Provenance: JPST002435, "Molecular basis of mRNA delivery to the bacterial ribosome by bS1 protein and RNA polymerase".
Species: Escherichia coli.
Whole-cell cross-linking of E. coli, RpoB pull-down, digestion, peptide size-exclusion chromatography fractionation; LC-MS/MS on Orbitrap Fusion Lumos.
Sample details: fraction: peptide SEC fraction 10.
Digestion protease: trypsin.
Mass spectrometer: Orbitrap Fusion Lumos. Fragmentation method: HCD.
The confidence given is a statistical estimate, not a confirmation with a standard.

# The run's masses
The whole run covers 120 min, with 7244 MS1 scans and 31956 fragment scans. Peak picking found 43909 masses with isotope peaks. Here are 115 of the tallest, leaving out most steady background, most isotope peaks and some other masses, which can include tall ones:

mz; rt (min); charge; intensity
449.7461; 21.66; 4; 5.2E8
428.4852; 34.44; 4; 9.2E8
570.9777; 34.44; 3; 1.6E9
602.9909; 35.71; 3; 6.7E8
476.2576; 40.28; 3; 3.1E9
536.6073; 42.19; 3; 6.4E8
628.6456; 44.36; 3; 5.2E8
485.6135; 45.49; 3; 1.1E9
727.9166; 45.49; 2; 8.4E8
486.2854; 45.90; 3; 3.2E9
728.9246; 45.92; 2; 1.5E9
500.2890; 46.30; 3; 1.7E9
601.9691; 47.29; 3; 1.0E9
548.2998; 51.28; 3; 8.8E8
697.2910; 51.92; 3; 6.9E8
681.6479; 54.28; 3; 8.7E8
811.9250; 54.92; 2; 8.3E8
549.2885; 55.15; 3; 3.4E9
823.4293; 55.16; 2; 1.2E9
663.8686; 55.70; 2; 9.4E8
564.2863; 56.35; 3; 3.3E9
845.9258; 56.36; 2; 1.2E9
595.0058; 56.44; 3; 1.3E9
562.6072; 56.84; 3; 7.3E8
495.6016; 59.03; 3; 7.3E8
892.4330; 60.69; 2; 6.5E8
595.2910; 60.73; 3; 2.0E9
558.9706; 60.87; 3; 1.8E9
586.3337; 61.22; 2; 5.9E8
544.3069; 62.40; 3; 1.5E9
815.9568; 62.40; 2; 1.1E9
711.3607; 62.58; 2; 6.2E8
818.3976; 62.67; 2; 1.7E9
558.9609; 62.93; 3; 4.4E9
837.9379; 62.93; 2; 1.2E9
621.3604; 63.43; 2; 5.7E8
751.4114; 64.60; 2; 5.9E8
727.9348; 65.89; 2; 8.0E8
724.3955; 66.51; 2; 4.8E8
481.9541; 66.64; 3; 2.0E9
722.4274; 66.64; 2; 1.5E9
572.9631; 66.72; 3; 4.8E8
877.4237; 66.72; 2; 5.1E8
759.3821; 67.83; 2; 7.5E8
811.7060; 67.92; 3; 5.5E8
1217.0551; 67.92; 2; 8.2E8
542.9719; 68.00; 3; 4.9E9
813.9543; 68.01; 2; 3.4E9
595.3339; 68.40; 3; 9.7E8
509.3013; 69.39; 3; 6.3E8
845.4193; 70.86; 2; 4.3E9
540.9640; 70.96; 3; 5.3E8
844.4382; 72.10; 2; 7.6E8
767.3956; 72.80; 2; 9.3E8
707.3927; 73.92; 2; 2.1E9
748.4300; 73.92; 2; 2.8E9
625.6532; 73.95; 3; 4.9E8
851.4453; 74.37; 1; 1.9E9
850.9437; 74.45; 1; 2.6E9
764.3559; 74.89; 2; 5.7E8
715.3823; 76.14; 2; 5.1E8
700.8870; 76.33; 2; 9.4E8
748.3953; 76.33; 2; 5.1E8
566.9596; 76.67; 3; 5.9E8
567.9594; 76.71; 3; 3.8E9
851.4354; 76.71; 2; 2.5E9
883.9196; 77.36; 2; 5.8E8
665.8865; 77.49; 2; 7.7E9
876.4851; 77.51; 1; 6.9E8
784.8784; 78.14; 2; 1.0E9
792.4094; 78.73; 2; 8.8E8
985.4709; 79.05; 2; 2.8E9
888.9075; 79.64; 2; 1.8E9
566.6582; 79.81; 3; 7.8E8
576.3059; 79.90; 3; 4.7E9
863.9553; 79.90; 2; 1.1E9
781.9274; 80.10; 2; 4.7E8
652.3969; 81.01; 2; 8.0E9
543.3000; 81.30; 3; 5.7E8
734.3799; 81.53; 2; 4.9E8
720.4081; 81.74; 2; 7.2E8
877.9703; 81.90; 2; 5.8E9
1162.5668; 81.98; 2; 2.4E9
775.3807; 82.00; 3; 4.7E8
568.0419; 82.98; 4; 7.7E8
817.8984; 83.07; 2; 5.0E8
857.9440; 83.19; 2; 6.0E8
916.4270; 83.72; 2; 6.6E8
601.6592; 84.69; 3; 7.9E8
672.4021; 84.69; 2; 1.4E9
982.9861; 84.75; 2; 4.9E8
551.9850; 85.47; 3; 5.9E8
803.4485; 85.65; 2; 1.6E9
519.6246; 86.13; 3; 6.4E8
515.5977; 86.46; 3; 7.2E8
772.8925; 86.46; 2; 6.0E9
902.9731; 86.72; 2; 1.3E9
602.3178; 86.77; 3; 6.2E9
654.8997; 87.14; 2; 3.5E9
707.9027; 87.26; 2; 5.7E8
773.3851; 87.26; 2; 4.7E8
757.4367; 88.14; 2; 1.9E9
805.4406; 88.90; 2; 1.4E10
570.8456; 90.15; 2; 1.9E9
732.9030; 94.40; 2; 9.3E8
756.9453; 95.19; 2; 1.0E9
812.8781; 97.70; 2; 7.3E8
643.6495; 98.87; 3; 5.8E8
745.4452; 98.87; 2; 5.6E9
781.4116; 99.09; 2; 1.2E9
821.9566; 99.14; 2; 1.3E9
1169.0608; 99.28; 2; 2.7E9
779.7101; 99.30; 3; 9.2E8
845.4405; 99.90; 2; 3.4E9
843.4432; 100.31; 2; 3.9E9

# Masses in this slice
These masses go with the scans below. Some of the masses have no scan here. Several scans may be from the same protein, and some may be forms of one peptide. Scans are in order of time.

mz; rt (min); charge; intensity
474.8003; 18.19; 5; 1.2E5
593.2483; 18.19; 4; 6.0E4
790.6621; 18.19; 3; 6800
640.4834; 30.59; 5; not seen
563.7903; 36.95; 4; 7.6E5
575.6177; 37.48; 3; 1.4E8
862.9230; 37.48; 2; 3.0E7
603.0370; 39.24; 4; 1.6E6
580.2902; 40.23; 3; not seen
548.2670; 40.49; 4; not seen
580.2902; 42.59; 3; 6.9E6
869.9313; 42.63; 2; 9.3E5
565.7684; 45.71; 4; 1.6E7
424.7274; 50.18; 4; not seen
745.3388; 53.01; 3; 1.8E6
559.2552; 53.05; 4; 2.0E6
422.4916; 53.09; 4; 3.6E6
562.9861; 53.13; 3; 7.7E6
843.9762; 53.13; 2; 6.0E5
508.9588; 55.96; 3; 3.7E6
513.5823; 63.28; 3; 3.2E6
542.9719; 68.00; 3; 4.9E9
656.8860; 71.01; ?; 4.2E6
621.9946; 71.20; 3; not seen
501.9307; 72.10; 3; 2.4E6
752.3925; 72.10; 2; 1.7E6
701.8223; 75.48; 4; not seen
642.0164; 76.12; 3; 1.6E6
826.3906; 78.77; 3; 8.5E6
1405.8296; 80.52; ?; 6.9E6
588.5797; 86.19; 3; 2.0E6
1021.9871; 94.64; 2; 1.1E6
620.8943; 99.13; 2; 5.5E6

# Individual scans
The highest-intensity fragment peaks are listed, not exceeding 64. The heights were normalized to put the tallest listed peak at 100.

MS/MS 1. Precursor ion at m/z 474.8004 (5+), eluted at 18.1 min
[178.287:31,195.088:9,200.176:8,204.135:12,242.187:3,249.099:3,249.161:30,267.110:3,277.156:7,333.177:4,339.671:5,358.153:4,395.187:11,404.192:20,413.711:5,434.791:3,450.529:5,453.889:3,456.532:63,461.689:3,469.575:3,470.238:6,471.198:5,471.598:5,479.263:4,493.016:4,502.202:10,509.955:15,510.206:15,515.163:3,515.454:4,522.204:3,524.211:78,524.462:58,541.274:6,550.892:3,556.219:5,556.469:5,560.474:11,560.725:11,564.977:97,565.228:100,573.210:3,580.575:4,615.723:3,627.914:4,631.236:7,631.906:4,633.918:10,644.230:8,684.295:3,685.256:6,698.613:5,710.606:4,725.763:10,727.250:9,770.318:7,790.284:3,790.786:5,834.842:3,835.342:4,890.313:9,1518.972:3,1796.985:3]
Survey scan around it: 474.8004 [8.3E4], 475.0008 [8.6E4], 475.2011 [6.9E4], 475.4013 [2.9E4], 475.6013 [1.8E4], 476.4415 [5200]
Marked peaks: 204.135 (y(2)) | 249.161 (a(2)) | 277.156 (b(2)) | 333.177 (y(3)) | 339.671 (y(6)++) | 358.153 (int. YGH) | 395.187 (y(7)-H2O++) | 404.192 (y(7)++) | 456.532 (y(11)+++) | 470.238 (y(4)) | 471.198 (parent-H2O^5) | 502.202 (b(9)++) | 541.274 (y(5)) | 573.210 (b(10)-H2O++) | 580.575 (y(15)+++) | 633.918 (y(16)+++) | 684.295 (y(11)++) | 698.613 (y(18)+++) | 770.318 (y(13)++) | 834.842 (y(14)++) | 835.342 (y(14)++ isotope)
ID: LYGHC[+57.0215]AEGDC[+57.0215]REDEHAHEGK [high]

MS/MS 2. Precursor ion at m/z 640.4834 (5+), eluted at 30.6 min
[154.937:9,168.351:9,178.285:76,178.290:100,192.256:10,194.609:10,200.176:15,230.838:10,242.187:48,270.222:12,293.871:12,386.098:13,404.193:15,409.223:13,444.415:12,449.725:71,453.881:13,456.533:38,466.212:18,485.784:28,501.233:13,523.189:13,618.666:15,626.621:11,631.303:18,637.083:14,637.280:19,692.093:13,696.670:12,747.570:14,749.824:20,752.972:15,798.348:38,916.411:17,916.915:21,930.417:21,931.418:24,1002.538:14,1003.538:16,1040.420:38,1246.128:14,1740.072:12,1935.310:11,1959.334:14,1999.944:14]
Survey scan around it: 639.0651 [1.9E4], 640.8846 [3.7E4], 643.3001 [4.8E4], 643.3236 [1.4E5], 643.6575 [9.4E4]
Compared with scan 1, the neutral mass is about 828.41 Da heavier. Recurring here: that scan's y(7)++ and y(11)+++. Moved by the same mass, divided by the ion's charge: that scan's b(9)++ to 916.411 (b(16)++ here).
Marked peaks: 404.193 (y(7)++) | 456.533 (y(11)+++) | 637.083 (parent-NH3^5) | 637.280 (parent-NH3^5 isotope) | 752.972 (y(19)+++) | 916.411 (b(16)++) | 916.915 (b(16)++ isotope)
ID: LTNHSLYLYGHC[+57.0215]AEGDC[+57.0215]REDEHAHEGK [low]

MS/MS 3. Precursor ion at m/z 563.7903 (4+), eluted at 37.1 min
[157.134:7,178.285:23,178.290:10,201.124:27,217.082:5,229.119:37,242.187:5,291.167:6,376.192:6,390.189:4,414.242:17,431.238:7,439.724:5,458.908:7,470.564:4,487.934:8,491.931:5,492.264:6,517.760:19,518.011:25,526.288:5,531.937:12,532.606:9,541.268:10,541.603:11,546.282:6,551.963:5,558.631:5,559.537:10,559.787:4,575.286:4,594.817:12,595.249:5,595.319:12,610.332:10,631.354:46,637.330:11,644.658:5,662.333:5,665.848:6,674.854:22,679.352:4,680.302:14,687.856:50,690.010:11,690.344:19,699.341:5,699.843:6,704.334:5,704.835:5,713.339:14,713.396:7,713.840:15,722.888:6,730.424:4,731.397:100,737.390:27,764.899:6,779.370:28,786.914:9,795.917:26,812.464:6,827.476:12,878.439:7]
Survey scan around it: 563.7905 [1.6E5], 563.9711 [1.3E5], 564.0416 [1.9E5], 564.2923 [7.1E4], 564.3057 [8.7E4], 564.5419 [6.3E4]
Marked peaks: 157.134 (a(2)) | 390.189 (b(7)++) | 414.242 (y(7)++) | 431.238 (y(3)) | 439.724 (b(8)++) | 458.908 (y(11)+++) | 491.931 (y(12)+++) | 492.264 (y(12)+++ isotope) | 517.760 (y(17)++++) | 518.011 (y(17)++++ isotope) | 526.288 (y(9)++) | 541.268 (b(14)+++) | 541.603 (b(14)+++ isotope) | 559.537 (parent-NH3++++) | 559.787 (parent-NH3++++ isotope) | 594.817 (y(10)++) | 595.319 (y(10)++ isotope) | 631.354 (y(5)) | 680.302 (b(6)) | 687.856 (y(11)++) | 690.010 (y(17)+++) | 690.344 (y(17)+++ isotope) | 704.334 (b(12)-H2O++) | 704.835 (b(12)-H2O++ isotope) | 713.339 (b(12)++) | 713.396 (y(6)-NH3) | 713.840 (b(12)++ isotope) | 730.424 (y(6)) | 737.390 (y(12)++) | 779.370 (b(7)) | 827.476 (y(7)) | 878.439 (b(8))
ID: ALHDENVVWHSHPVTVQQR [high]

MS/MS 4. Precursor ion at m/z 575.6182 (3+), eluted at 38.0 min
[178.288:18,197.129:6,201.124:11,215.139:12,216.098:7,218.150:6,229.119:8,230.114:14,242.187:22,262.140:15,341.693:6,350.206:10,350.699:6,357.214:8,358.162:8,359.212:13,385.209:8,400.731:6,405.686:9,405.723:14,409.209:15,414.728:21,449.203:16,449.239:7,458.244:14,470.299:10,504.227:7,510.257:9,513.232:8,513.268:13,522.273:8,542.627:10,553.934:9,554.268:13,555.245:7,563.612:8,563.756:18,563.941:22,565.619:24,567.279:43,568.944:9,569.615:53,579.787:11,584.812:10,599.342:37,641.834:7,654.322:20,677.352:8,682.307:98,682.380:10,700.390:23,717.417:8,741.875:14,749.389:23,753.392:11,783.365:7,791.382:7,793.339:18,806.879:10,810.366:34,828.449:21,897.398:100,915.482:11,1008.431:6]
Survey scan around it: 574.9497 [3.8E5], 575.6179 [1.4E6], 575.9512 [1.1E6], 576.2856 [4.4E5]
Marked peaks: 201.124 (int. DL-CO) | 216.098 (int. QS) | 229.119 (int. DL) | 230.114 (int. TQ) | 242.187 (b(2)) | 262.140 (y(2)) | 341.693 (b(6)-H2O++) | 350.699 (b(6)++) | 357.214 (b(3)) | 358.162 (int. DLE) | 405.686 (y(7)++) | 405.723 (b(7)-H2O++) | 409.209 (y(3)) | 414.728 (b(7)++) | 449.203 (y(8)++) | 449.239 (b(8)-H2O++) | 458.244 (b(8)++) | 470.299 (b(4)) | 504.227 (y(9)-H2O++) | 510.257 (y(4)) | 513.232 (y(9)++) | 513.268 (b(9)-H2O++) | 522.273 (b(9)++) | 555.245 (y(10)-NH3++) | 563.756 (y(10)++) | 567.279 (y(5)) | 569.615 (parent-H2O+++) | 579.787 (b(10)++) | 599.342 (b(5)) | 682.307 (y(6)) | 682.380 (b(6)-H2O) | 700.390 (b(6)) | 793.339 (y(7)-NH3) | 810.366 (y(7)) | 828.449 (b(7)) | 897.398 (y(8)) | 915.482 (b(8)) | 1008.431 (y(9)-NH3)
ID: LKDLETQSQDGTFDK [high]

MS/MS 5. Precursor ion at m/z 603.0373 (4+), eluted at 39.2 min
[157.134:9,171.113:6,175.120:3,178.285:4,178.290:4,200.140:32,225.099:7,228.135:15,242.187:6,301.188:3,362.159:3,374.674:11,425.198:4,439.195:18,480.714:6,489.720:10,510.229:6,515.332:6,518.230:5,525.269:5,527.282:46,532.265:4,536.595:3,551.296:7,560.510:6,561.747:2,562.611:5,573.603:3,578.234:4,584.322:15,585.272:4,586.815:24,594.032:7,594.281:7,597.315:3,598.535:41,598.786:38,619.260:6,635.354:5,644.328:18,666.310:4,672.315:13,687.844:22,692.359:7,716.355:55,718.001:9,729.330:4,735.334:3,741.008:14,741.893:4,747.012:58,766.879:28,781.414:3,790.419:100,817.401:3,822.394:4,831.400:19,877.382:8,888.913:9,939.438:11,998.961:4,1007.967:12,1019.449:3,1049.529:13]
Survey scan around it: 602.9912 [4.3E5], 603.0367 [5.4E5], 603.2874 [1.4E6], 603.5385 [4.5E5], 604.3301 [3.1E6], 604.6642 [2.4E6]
Marked peaks: 171.113 (b(2)) | 175.120 (y(1)) | 225.099 (int. SH) | 362.159 (int. SHH) | 374.674 (b(7)++) | 439.195 (b(8)++) | 480.714 (b(9)-H2O++) | 489.720 (b(9)++) | 515.332 (y(5)) | 518.230 (b(10)++) | 532.265 (b(5)) | 551.296 (y(9)++) | 560.510 (y(20)++++) | 561.747 (b(11)++) | 586.815 (y(10)++) | 598.535 (parent-H2O++++) | 598.786 (parent-NH3++++) | 619.260 (b(12)++) | 644.328 (y(11)++) | 672.315 (y(18)+++) | 687.844 (y(12)++) | 716.355 (y(13)++) | 718.001 (y(19)+++) | 747.012 (y(20)+++) | 766.879 (y(14)++) | 822.394 (y(15)-H2O++) | 831.400 (y(15)++) | 877.382 (b(8)) | 888.913 (y(16)++) | 939.438 (y(17)++) | 998.961 (y(18)-H2O++) | 1007.967 (y(18)++)
ID: GISHHTDETGSDAWREDGLVAR [high]

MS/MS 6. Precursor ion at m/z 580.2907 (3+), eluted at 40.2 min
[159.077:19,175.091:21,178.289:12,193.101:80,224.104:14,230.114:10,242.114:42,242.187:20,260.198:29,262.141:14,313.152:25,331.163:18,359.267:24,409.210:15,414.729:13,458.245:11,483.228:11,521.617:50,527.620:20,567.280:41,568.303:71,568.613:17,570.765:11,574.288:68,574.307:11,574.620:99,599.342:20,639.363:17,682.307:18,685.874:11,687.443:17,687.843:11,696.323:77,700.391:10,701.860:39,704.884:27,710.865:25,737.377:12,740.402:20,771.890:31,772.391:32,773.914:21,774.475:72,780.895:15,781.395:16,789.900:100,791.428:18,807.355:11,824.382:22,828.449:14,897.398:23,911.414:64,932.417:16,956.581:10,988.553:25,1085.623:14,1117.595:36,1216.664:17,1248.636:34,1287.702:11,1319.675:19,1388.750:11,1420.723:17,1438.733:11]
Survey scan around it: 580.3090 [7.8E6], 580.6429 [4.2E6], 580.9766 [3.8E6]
Marked peaks: no assignments
ID: no confident match

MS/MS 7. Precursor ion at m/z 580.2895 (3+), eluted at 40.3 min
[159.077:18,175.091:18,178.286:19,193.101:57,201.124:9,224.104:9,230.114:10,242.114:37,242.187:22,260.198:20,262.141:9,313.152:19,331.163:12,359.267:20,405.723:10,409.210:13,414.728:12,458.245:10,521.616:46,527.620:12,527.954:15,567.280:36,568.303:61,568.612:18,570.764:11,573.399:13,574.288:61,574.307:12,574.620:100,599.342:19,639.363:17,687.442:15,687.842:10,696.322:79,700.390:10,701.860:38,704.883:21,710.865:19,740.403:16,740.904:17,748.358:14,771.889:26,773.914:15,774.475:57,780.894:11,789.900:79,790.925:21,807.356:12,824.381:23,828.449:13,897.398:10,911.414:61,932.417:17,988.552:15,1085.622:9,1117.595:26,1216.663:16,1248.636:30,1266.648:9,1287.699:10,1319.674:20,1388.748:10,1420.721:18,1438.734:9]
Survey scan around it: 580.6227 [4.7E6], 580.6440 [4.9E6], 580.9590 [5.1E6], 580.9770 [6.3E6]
Marked peaks: no assignments
ID: no reliable match

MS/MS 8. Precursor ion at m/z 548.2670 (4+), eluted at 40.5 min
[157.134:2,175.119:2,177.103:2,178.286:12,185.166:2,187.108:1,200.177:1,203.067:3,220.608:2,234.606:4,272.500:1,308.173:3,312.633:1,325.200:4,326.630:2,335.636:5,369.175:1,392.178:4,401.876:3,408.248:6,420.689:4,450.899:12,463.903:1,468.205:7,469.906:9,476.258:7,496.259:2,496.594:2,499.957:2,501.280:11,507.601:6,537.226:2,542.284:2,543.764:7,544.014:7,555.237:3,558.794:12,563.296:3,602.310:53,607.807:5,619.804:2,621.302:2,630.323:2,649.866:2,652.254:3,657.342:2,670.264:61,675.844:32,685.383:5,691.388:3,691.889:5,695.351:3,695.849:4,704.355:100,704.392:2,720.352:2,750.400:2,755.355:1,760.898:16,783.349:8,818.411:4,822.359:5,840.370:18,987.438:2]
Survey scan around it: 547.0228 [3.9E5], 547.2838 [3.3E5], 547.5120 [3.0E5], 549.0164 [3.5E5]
Marked peaks: 175.119 (y(1)) | 203.067 (int. SD) | 234.606 (b(4)++) | 272.500 (y(6)+++) | 308.173 (b(3)) | 326.630 (b(6)-H2O++) | 335.636 (b(6)++) | 392.178 (b(7)++) | 401.876 (y(10)+++) | 408.248 (y(6)++) | 420.689 (b(8)++) | 450.899 (y(11)+++) | 468.205 (b(4)) | 469.906 (y(12)+++) | 501.280 (y(8)++) | 507.601 (y(13)+++) | 537.226 (b(5)-H2O) | 543.764 (parent-H2O++++) | 544.014 (parent-NH3++++) | 555.237 (b(5)) | 558.794 (y(9)++) | 602.310 (y(10)++) | 652.254 (b(6)-H2O) | 670.264 (b(6)) | 675.844 (y(11)++) | 695.351 (y(12)-H2O++) | 695.849 (y(12)-NH3++) | 704.355 (y(12)++) | 755.355 (a(7)) | 760.898 (y(13)++) | 783.349 (b(7)) | 818.411 (y(14)++) | 822.359 (b(8)-H2O) | 840.370 (b(8)) | 987.438 (b(9))
ID: HGLC[+57.0215]SDLGFSDADRKENIR [high]

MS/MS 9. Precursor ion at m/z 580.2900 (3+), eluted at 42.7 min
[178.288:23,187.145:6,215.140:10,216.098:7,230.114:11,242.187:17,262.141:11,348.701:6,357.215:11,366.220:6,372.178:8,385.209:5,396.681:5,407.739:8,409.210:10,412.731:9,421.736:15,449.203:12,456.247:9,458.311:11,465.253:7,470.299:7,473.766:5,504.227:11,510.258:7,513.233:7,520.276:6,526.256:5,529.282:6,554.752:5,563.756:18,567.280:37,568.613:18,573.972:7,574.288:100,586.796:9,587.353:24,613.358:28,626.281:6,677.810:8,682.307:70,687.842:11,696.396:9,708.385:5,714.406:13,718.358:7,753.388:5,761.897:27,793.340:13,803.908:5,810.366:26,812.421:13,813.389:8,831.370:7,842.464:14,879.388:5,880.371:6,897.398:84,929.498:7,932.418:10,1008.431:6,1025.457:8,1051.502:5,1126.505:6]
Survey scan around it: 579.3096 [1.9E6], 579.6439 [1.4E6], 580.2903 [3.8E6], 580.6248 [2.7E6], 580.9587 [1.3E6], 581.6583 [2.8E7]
Relative to scan 4, this peptide measures about 14.02 Da heavier. Shared peaks include that scan's y(4), y(5), y(6), y(7), y(8), y(8)++, y(9)++ and y(10)++. Moved by the same mass, divided by the ion's charge: that scan's b(5) to 613.358, b(6) to 714.406, b(7) to 842.464, b(7)++ to 421.736, b(8) to 929.498.
Marked peaks: 216.098 (int. QS) | 230.114 (int. TQ) | 242.187 (b(2)) | 262.141 (y(2)) | 348.701 (b(6)-H2O++) | 357.215 (b(3)) | 372.178 (int. DLE[+14.0157]) | 396.681 (y(7)-H2O++) | 409.210 (y(3)) | 412.731 (b(7)-H2O++) | 421.736 (b(7)++) | 449.203 (y(8)++) | 456.247 (b(8)-H2O++) | 465.253 (b(8)++) | 470.299 (b(4)) | 504.227 (y(9)-H2O++) | 510.258 (y(4)) | 513.233 (y(9)++) | 520.276 (b(9)-H2O++) | 529.282 (b(9)++) | 554.752 (y(10)-H2O++) | 563.756 (y(10)++) | 567.280 (y(5)) | 574.288 (parent-H2O+++) | 586.796 (b(10)++) | 613.358 (b(5)) | 626.281 (y(11)-H2O++) | 682.307 (y(6)) | 696.396 (b(6)-H2O) | 714.406 (b(6)) | 793.340 (y(7)-NH3) | 810.366 (y(7)) | 813.389 (y(14)++) | 842.464 (b(7)) | 879.388 (y(8)-H2O) | 880.371 (y(8)-NH3) | 897.398 (y(8)) | 929.498 (b(8)) | 1008.431 (y(9)-NH3) | 1025.457 (y(9)) | 1126.505 (y(10))
ID: LKDLE[+14.0157]TQSQDGTFDK [fairly high]

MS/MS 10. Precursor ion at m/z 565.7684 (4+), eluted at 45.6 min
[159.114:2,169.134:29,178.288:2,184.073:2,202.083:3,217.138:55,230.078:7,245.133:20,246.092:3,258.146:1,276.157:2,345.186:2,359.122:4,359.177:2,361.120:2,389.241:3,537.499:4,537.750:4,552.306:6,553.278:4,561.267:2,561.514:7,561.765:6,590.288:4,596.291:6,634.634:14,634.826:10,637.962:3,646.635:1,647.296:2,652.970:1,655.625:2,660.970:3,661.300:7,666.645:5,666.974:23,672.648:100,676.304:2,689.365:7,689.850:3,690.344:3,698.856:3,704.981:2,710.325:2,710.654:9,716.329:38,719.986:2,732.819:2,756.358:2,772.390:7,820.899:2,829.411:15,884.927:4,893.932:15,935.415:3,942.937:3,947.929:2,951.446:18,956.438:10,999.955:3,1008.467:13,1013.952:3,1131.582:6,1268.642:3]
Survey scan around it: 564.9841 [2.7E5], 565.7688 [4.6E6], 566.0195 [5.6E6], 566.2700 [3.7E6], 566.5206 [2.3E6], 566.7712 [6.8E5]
Marked peaks: 202.083 (int. ND-CO) | 217.138 (a(2)) | 230.078 (int. ND) | 245.133 (b(2)) | 246.092 (int. MN) | 258.146 (y(2)-H2O) | 276.157 (y(2)) | 345.186 (y(5)++) | 359.122 (int. NDE) | 359.177 (b(3)) | 361.120 (int. MND) | 389.241 (y(3)) | 537.499 (y(18)++++) | 537.750 (y(18)++++ isotope) | 552.306 (y(4)) | 553.278 (y(14)+++) | 561.267 (parent-H2O++++) | 561.514 (parent-NH3++++) | 561.765 (parent-NH3++++ isotope) | 596.291 (y(15)+++) | 634.634 (y(16)+++) | 634.826 (y(11)++) | 672.648 (y(17)+++) | 689.365 (y(5)) | 689.850 (y(12)-H2O++) | 690.344 (y(12)-NH3++) | 698.856 (y(12)++) | 716.329 (y(18)+++) | 772.390 (y(13)++) | 820.899 (y(14)-NH3++) | 829.411 (y(14)++) | 884.927 (y(15)-H2O++) | 893.932 (y(15)++) | 942.937 (y(16)-NH3++) | 951.446 (y(16)++) | 999.955 (y(17)-NH3++) | 1008.467 (y(17)++) | 1131.582 (y(10)) | 1268.642 (y(11))
ID: IMNDENFQHGGTNIHYLEK [high]

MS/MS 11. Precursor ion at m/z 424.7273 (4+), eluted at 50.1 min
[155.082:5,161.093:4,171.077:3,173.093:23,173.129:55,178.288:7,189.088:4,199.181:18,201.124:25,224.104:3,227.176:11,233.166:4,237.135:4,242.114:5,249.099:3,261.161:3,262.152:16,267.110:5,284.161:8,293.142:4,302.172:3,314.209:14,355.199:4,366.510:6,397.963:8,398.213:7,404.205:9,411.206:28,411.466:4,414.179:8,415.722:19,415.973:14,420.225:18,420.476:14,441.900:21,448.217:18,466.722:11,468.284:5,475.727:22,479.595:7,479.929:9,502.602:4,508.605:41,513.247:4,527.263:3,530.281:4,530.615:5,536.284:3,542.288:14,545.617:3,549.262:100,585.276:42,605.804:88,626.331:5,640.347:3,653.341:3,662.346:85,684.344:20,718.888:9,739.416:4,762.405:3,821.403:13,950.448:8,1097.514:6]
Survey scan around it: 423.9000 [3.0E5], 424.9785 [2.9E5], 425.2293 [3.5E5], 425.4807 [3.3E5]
Marked peaks: 155.082 (b(2)-H2O) | 161.093 (int. TS-CO) | 171.077 (int. TS-H2O) | 173.093 (b(2)) | 173.129 (int. SL-CO) | 189.088 (int. TS) | 199.181 (int. LL-CO) | 201.124 (int. SL) | 227.176 (int. LL) | 233.166 (int. LF-CO) | 237.135 (int. HV) | 242.114 (b(3)-H2O) | 249.099 (int. EH-H2O) | 261.161 (int. LF) | 262.152 (y(2)) | 267.110 (int. EH) | 284.161 (int. TSL-H2O) | 293.142 (y(5)++) | 302.172 (int. TSL) | 314.209 (int. SLL) | 355.199 (b(4)-H2O) | 366.510 (y(9)+++) | 404.205 (y(10)+++) | 411.206 (y(7)++) | 414.179 (int. FEH) | 420.225 (parent-H2O++++) | 420.476 (parent-H2O++++ isotope) | 441.900 (y(11)+++) | 448.217 (y(4)) | 466.722 (y(8)-H2O++) | 468.284 (b(5)-H2O) | 475.727 (y(8)++) | 479.595 (y(12)+++) | 479.929 (y(12)+++ isotope) | 508.605 (y(13)+++) | 513.247 (int. FEHV) | 527.263 (int. LFEH) | 542.288 (y(14)+++) | 549.262 (y(9)++) | 585.276 (y(5)) | 605.804 (y(10)++) | 662.346 (y(11)++) | 684.344 (y(6)) | 718.888 (y(12)++) | 762.405 (y(13)++) | 821.403 (y(7)) | 950.448 (y(8)) | 1097.514 (y(9))
ID: ATSLLLFEHVHGESR [high]

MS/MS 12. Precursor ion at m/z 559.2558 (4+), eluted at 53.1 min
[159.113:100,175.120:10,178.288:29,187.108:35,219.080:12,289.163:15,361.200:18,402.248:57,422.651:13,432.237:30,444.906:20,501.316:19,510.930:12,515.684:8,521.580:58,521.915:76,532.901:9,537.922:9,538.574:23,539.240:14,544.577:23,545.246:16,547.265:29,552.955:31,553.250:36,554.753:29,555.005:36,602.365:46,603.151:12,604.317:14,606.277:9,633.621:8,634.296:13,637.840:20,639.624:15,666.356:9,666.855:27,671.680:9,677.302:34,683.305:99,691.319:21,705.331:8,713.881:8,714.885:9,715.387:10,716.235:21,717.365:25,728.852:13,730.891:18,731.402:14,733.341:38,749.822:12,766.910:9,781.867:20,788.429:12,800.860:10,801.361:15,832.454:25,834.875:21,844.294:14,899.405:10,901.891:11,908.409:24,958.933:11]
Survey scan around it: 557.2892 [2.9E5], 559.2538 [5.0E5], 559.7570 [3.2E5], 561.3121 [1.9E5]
Marked peaks: 159.113 (a(2)) | 175.120 (y(1)) | 187.108 (b(2)) | 361.200 (y(2)) | 432.237 (y(3)) | 547.265 (y(4)) | 554.753 (parent-H2O++++) | 555.005 (parent-NH3++++) | 634.296 (y(5)) | 639.624 (y(17)+++) | 683.305 (y(18)+++) | 691.319 (y(6)) | 749.822 (y(13)++) | 800.860 (b(15)++) | 801.361 (b(15)++ isotope) | 834.875 (y(15)++) | 899.405 (y(16)-H2O++) | 901.891 (b(17)++) | 908.409 (y(16)++) | 958.933 (y(17)++)
ID: SVMTFGISHHTDETGSDAWR [high]

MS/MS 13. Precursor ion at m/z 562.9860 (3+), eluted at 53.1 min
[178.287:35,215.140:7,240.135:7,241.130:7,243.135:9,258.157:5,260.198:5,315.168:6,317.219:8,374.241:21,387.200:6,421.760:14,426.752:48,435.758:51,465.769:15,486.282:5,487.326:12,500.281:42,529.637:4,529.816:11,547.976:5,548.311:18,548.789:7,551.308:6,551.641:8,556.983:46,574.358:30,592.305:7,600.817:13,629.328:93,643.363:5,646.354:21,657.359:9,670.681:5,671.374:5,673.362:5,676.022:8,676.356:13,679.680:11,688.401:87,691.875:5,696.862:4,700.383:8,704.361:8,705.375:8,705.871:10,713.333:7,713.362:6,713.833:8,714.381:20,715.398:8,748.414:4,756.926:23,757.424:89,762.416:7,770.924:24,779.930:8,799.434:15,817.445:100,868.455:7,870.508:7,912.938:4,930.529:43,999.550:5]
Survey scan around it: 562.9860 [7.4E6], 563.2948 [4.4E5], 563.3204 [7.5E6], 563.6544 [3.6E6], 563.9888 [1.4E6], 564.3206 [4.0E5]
Marked peaks: 215.140 (int. EL-CO) | 241.130 (b(2)-NH3) | 243.135 (int. EL) | 258.157 (b(2)) | 260.198 (y(2)) | 315.168 (b(5)++) | 317.219 (y(3)) | 374.241 (y(4)) | 387.200 (b(3)) | 426.752 (b(7)-H2O++) | 435.758 (b(7)++) | 465.769 (y(9)++) | 487.326 (y(5)) | 500.281 (b(4)) | 529.816 (y(10)++) | 548.789 (b(9)-NH3++) | 556.983 (parent-H2O+++) | 574.358 (y(6)) | 592.305 (b(10)-NH3++) | 600.817 (b(10)++) | 629.328 (b(5)) | 657.359 (b(11)++) | 671.374 (y(7)-NH3) | 688.401 (y(7)) | 705.375 (b(13)-H2O++) | 705.871 (b(13)-NH3++) | 714.381 (b(13)++) | 715.398 (y(13)++) | 757.424 (b(6)) | 762.416 (b(14)-NH3++) | 770.924 (b(14)++) | 799.434 (y(8)-H2O) | 817.445 (y(8)) | 870.508 (b(7)) | 930.529 (y(9)) | 999.550 (b(8))
ID: TRELEKLENSLGGIK [high]

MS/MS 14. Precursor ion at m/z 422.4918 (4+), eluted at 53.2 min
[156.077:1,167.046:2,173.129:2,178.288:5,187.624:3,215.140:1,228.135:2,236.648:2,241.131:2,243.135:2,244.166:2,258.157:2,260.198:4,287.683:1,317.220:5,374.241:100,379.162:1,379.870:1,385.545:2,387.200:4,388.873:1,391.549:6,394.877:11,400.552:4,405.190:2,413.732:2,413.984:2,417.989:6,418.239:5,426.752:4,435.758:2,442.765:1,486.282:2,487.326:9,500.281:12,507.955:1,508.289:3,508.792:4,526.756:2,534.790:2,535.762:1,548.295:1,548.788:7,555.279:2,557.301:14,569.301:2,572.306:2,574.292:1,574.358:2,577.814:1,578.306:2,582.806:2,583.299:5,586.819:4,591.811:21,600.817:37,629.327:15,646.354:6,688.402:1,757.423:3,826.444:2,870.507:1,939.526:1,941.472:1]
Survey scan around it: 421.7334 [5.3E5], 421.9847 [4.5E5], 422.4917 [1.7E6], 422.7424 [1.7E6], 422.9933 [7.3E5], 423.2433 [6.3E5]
The same neutral mass as scan 13, at another charge and at about the same time. Recurring here: that scan's b(7)++, b(10)++, y(2), y(3), y(4), y(5), y(6) and y(7).
Marked peaks: 187.624 (y(4)++) | 215.140 (int. EL-CO) | 228.135 (int. LGG) | 241.131 (b(2)-NH3) | 243.135 (int. EL) | 244.166 (y(5)++) | 258.157 (b(2)) | 260.198 (y(2)) | 287.683 (y(6)++) | 317.220 (y(3)) | 374.241 (y(4)) | 387.200 (b(3)) | 417.989 (parent-H2O++++) | 418.239 (parent-NH3++++) | 426.752 (b(7)-H2O++) | 435.758 (b(7)++) | 487.326 (y(5)) | 500.281 (b(4)) | 548.295 (b(9)-H2O++) | 548.788 (b(9)-NH3++) | 557.301 (b(9)++) | 574.358 (y(6)) | 591.811 (b(10)-H2O++) | 600.817 (b(10)++) | 629.327 (b(5)) | 688.402 (y(7)) | 757.423 (b(6)) | 870.507 (b(7))
ID: TRELEKLENSLGGIK [high]

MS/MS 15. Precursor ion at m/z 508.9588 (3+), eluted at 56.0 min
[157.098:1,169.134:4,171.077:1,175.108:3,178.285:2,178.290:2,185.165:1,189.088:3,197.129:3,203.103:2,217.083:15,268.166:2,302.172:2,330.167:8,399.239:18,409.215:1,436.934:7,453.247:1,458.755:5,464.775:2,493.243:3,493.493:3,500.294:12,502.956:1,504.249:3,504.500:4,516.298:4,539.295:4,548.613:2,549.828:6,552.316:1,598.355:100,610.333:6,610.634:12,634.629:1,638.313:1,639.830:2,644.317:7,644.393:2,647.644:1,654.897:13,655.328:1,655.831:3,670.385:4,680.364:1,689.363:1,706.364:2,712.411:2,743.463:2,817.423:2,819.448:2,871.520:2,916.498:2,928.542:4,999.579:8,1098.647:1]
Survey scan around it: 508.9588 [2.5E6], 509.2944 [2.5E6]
Marked peaks: 169.134 (int. PV-CO) | 189.088 (a(2)) | 197.129 (int. PV) | 217.083 (b(2)) | 268.166 (int. PVA) | 302.172 (a(3)) | 330.167 (b(3)) | 399.239 (y(7)-NH3++) | 436.934 (y(13)+++) | 453.247 (int. PVAGGA) | 464.775 (y(9)++) | 500.294 (y(10)++) | 502.956 (parent-H2O+++) | 516.298 (y(4)) | 549.828 (y(11)++) | 598.355 (y(12)++) | 644.393 (y(5)) | 654.897 (y(13)++) | 712.411 (y(14)++) | 743.463 (y(6)) | 871.520 (y(8)) | 928.542 (y(9)) | 999.579 (y(10)) | 1098.647 (y(11))
ID: TDIPVAGGAVKPLMR [high]
Probable co-eluting peptide: RGLPDAPLEDITTK (3+), giving 539.295 (b(5)) | 610.333 (b(6)) | 706.364 (y(6)) | 819.448 (y(7)) | 916.498 (y(8))

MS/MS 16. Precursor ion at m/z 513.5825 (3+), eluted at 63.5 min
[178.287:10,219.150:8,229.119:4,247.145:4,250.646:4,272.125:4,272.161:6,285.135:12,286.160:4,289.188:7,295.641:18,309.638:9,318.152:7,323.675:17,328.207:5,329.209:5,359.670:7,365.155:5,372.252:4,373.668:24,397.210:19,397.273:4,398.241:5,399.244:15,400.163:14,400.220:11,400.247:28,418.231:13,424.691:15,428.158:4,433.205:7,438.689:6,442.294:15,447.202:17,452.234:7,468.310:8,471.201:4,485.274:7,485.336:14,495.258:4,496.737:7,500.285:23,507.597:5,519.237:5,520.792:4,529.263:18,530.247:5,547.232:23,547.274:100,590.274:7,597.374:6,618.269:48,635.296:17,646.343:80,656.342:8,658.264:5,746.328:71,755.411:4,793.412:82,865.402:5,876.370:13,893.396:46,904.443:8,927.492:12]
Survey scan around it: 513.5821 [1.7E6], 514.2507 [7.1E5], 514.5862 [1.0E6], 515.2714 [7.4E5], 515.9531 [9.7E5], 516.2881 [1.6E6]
Marked peaks: no assignments
ID: no reliable match

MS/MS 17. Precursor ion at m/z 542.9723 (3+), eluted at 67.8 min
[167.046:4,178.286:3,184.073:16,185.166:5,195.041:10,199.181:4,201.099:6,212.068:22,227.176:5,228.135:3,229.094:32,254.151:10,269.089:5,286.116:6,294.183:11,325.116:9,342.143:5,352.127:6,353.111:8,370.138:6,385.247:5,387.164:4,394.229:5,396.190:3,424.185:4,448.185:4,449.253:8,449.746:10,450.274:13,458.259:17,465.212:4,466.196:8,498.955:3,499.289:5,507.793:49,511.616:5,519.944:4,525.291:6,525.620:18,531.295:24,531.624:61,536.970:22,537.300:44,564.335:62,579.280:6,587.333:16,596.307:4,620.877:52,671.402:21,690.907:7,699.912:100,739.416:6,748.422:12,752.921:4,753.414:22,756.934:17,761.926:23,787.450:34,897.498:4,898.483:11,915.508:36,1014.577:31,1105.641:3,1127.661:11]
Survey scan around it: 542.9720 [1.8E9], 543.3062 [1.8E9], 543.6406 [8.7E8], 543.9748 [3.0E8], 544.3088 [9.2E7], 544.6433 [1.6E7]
Marked peaks: no assignments
ID: not identified

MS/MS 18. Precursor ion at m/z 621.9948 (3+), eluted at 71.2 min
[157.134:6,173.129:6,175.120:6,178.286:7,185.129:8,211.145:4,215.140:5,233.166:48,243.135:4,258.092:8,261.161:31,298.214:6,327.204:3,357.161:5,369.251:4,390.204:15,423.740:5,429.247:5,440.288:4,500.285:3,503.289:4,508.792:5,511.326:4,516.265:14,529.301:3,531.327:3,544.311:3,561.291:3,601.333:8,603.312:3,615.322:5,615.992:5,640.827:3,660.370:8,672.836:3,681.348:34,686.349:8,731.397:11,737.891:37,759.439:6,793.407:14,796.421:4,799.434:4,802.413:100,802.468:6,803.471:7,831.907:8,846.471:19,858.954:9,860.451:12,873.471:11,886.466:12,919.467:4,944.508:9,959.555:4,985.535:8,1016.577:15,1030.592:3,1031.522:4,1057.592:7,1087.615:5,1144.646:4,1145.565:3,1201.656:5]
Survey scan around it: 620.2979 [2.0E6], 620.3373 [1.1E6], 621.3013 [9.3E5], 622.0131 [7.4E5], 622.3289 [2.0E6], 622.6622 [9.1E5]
Marked peaks: 175.120 (y(1)) | 215.140 (int. LE-CO) | 233.166 (a(2)) | 243.135 (int. LE) | 261.161 (b(2)) | 390.204 (b(3)) | 423.740 (y(7)++) | 503.289 (b(4)) | 508.792 (y(9)++) | 531.327 (y(4)) | 544.311 (y(10)++) | 601.333 (y(11)++) | 615.992 (parent-H2O+++) | 660.370 (y(5)) | 672.836 (y(12)-NH3++) | 681.348 (y(12)++) | 737.891 (y(13)++) | 759.439 (y(6)) | 793.407 (y(14)-H2O++) | 802.413 (y(14)++) | 846.471 (y(7)) | 858.954 (y(15)++) | 959.555 (y(8)) | 1016.577 (y(9)) | 1087.615 (y(10)) | 1201.656 (y(11))
ID: FLELC[+57.0215]NAGLSVEDIKR [high]

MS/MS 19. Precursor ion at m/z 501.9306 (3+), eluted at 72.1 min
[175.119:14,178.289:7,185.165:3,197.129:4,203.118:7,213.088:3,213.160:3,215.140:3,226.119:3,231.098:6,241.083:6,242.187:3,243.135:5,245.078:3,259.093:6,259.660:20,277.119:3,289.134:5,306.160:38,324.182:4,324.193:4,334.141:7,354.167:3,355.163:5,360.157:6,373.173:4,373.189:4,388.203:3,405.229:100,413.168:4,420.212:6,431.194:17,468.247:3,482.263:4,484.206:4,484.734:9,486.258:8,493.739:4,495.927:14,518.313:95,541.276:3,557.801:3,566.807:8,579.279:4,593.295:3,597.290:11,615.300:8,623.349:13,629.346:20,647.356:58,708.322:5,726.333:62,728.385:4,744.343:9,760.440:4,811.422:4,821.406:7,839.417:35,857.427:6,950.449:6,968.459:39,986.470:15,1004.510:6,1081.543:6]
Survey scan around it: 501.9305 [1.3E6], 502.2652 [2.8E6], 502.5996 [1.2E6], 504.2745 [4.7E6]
Marked peaks: 175.119 (y(1)) | 185.165 (int. IV-CO) | 203.118 (y(3)++) | 213.160 (int. IV) | 215.140 (int. EL-CO) | 231.098 (a(2)) | 241.083 (b(2)-H2O) | 242.187 (int. LK) | 243.135 (int. EL) | 245.078 (int. DE) | 259.093 (b(2)) | 259.660 (y(4)++) | 289.134 (y(2)-NH3) | 306.160 (y(2)) | 324.182 (y(5)++) | 354.167 (b(3)-H2O) | 355.163 (int. KDE-H2O) | 373.173 (int. KDE) | 388.203 (y(3)-NH3) | 405.229 (y(3)) | 420.212 (b(7)-H2O++) | 482.263 (b(4)-H2O) | 484.734 (b(8)-H2O++) | 486.258 (int. ELKD) | 493.739 (b(8)++) | 495.927 (parent-H2O+++) | 518.313 (y(4)) | 541.276 (b(9)-H2O++) | 557.801 (y(9)-H2O++) | 566.807 (y(9)++) | 597.290 (b(5)-H2O) | 615.300 (b(5)) | 623.349 (y(10)++) | 629.346 (y(5)-H2O) | 647.356 (y(5)) | 726.333 (b(6)-H2O) | 744.343 (b(6)) | 760.440 (y(6)) | 839.417 (b(7)-H2O) | 857.427 (b(7)) | 968.459 (b(8)-H2O) | 986.470 (b(8)) | 1004.510 (y(8)) | 1081.543 (b(9)-H2O)
ID: EELKDELEIVMR [high]

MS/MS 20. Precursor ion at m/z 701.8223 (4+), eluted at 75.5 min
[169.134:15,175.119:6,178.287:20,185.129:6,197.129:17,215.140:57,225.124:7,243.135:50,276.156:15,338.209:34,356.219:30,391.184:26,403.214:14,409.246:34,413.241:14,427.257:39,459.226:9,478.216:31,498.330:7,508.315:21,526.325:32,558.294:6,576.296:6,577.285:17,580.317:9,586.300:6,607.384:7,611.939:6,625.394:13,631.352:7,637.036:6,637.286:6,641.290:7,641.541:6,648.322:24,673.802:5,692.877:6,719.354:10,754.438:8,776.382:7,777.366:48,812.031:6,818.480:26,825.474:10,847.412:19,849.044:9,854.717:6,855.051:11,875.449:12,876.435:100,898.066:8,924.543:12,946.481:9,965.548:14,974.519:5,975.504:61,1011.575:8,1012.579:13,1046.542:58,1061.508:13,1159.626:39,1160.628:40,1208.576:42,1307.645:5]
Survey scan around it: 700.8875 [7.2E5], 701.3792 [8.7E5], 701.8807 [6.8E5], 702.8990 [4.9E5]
Marked peaks: 175.119 (y(1)) | 215.140 (a(2)) | 225.124 (b(2)-H2O) | 243.135 (b(2)) | 403.214 (y(3)) | 611.939 (y(13)+++) | 641.290 (y(19)++++) | 641.541 (y(19)++++ isotope) | 777.366 (b(12)-H2O++) | 812.031 (y(18)+++) | 854.717 (y(19)+++) | 855.051 (y(19)+++ isotope)
ID: IEQLEDKDWEREWMDNFHPMR [fairly high]

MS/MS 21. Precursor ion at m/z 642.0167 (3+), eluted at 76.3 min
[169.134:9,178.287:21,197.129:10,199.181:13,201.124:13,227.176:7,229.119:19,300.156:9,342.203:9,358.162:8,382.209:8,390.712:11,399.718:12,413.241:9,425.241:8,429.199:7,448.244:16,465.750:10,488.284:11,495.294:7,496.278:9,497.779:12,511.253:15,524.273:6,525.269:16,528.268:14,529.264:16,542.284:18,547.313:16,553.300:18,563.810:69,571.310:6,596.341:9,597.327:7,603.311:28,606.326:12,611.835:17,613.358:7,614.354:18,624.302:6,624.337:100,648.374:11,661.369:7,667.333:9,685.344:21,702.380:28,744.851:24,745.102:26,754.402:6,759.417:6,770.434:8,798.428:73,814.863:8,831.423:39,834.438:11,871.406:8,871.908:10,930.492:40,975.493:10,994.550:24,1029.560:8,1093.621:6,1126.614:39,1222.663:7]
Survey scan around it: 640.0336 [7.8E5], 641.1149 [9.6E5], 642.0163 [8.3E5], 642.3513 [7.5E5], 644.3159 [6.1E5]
Marked peaks: 169.134 (int. PV-CO) | 197.129 (int. PV) | 201.124 (int. VE-CO) | 229.119 (int. VE) | 300.156 (int. DAL) | 390.712 (b(7)-H2O++) | 399.718 (b(7)++) | 425.241 (int. PVVE) | 429.199 (int. DALE) | 448.244 (b(8)++) | 465.750 (y(8)++) | 488.284 (y(4)) | 497.779 (b(9)++) | 547.313 (b(10)++) | 553.300 (int. PGSTLP) | 563.810 (y(10)++) | 603.311 (y(5)) | 611.835 (b(11)++) | 661.369 (b(12)++) | 667.333 (b(6)-H2O) | 685.344 (b(6)) | 702.380 (y(6)) | 754.402 (b(14)++) | 770.434 (a(7)) | 798.428 (b(7)) | 831.423 (y(7)) | 930.492 (y(8)) | 994.550 (b(9)) | 1029.560 (y(9)) | 1093.621 (b(10)) | 1126.614 (y(10)) | 1222.663 (b(11))
ID: RWPGSTLPVVEVDALER [high]
Probable co-eluting peptide: RFDGVLASELADPQLYK (3+), giving 648.374 (y(5)) | 759.417 (b(7)) | 834.438 (y(7)) | 975.493 (b(9))

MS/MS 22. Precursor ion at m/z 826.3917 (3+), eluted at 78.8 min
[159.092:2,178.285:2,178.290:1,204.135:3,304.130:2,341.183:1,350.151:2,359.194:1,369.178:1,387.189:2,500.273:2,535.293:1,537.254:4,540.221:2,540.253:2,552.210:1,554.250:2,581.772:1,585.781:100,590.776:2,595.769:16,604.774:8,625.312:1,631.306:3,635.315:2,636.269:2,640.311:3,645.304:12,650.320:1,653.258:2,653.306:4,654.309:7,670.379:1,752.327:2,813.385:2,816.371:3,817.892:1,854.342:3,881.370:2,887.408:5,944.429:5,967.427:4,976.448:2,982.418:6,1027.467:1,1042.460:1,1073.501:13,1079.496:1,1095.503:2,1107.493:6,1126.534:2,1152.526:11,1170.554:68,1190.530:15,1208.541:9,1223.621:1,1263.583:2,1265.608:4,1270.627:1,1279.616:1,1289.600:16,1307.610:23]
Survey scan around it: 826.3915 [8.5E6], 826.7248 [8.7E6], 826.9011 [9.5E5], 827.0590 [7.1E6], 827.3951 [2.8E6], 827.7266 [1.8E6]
Marked peaks: 159.092 (immonium W) | 204.135 (y(2)) | 535.293 (y(5)) | 537.254 (y(9)++) | 540.221 (b(4)) | 554.250 (b(9)++) | 585.781 (y(10)++) | 595.769 (b(10)-H2O++) | 604.774 (b(10)++) | 625.312 (a(5)) | 635.315 (y(11)++) | 636.269 (int. PPYYD) | 645.304 (b(11)-H2O++) | 650.320 (y(6)) | 653.306 (b(5)) | 654.309 (b(11)++) | 813.385 (y(7)) | 816.371 (b(6)) | 887.408 (b(7)) | 944.429 (b(8)) | 976.448 (y(8)) | 1073.501 (y(9)) | 1079.496 (a(9)) | 1107.493 (b(9)) | 1170.554 (y(10)) | 1190.530 (b(10)-H2O) | 1208.541 (b(10)) | 1279.616 (a(11)) | 1289.600 (b(11)-H2O) | 1307.610 (b(11))
ID: WESHIYAGYTVPPYYDSMIGK [high]

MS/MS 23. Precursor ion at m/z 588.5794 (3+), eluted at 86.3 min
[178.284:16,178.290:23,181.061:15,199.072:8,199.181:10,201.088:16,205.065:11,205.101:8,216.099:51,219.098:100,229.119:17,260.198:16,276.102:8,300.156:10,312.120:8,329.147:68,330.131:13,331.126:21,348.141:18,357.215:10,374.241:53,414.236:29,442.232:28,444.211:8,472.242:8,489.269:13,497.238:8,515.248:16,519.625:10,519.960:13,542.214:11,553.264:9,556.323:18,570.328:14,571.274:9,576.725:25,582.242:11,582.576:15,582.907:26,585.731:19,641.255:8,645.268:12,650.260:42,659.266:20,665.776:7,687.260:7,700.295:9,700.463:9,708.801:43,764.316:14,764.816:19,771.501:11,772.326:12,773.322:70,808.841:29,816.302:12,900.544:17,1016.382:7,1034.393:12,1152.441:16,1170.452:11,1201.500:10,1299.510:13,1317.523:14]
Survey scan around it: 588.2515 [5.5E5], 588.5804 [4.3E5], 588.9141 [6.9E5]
Marked peaks: 199.072 (b(2)-NH3) | 201.088 (y(2)-H2O) | 216.099 (b(2)) | 219.098 (y(2)) | 300.156 (int. DLA) | 330.131 (y(3)-H2O) | 331.126 (b(3)) | 348.141 (y(3)) | 444.211 (b(4)) | 497.238 (b(5)-H2O) | 515.248 (b(5)) | 582.576 (parent-H2O+++) | 582.907 (parent-NH3+++) | 1016.382 (y(9)-H2O) | 1034.393 (y(9)) | 1152.441 (b(11)-H2O) | 1170.452 (b(11)) | 1299.510 (b(12)-H2O) | 1317.523 (b(12))
ID: SQDLASQAEESFVEAE plus an aluminium ion in place of three protons (+23.958 Da), site not determined [fairly high]

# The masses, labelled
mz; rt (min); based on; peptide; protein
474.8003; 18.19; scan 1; LYGHC[+57.0215]AEGDC[+57.0215]REDEHAHEGK; fur
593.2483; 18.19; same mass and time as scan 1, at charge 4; LYGHC[+57.0215]AEGDC[+57.0215]REDEHAHEGK; fur
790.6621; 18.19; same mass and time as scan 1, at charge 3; LYGHC[+57.0215]AEGDC[+57.0215]REDEHAHEGK; fur
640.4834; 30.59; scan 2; LTNHSLYLYGHC[+57.0215]AEGDC[+57.0215]REDEHAHEGK (uncertain); fur, if the peptide is right
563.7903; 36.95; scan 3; ALHDENVVWHSHPVTVQQR; cysC
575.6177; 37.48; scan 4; LKDLETQSQDGTFDK; rpsB
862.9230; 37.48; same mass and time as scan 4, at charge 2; LKDLETQSQDGTFDK; rpsB
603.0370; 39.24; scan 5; GISHHTDETGSDAWREDGLVAR; hemB
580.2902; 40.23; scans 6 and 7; unknown; -
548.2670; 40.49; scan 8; HGLC[+57.0215]SDLGFSDADRKENIR; cysC
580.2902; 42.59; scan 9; LKDLE[+14.0157]TQSQDGTFDK; rpsB
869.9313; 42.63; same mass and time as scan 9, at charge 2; LKDLE[+14.0157]TQSQDGTFDK; rpsB
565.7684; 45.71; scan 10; IMNDENFQHGGTNIHYLEK; accC
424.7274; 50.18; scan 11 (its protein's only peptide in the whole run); ATSLLLFEHVHGESR; narJ (rests on one peptide)
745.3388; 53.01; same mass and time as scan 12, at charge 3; SVMTFGISHHTDETGSDAWR; hemB
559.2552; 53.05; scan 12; SVMTFGISHHTDETGSDAWR; hemB
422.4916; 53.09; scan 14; TRELEKLENSLGGIK; rpsB
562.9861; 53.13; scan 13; TRELEKLENSLGGIK; rpsB
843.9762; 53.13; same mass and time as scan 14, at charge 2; TRELEKLENSLGGIK; rpsB
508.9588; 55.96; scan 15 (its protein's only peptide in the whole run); TDIPVAGGAVKPLMR; rihA (rests on one peptide)
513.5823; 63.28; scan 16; unknown; -
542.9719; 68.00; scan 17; unknown; -
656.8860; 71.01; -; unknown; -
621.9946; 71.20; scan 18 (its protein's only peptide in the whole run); FLELC[+57.0215]NAGLSVEDIKR; cbl (rests on one peptide)
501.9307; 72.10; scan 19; EELKDELEIVMR; aroG
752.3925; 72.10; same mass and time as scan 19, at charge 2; EELKDELEIVMR; aroG
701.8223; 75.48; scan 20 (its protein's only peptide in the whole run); IEQLEDKDWEREWMDNFHPMR; prmA (rests on one peptide)
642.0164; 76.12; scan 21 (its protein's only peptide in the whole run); RWPGSTLPVVEVDALER; menC (rests on one peptide)
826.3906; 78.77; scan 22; WESHIYAGYTVPPYYDSMIGK; accC
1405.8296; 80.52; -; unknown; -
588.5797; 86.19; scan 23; SQDLASQAEESFVEAE with an aluminium ion in place of three protons (+23.958 Da) (unlocalised); rpsB
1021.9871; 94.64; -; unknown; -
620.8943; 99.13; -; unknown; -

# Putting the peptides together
- Scans 3 and 8: 2 peptides of Adenylyl-sulfate kinase (cysC, P0A6J2). These scans cover residues 2-20 and 69-87 of its 201 residues.
- Scans 4, 9, 13, 14 and 23: 3 peptides of Small ribosomal subunit protein uS2 (rpsB, P0A7V2). These scans cover residues 114-128, 138-152 and 226-241 of its 241 residues.
- Scans 5 and 12: 2 peptides of Delta-aminolevulinic acid dehydratase (hemB, P0ACB2). These scans cover residues 75-101 of its 324 residues.
- Scans 10 and 22: 2 peptides of Biotin carboxylase (accC, Q8X9B6). These scans cover residues 367-387 and 424-442 of its 449 residues.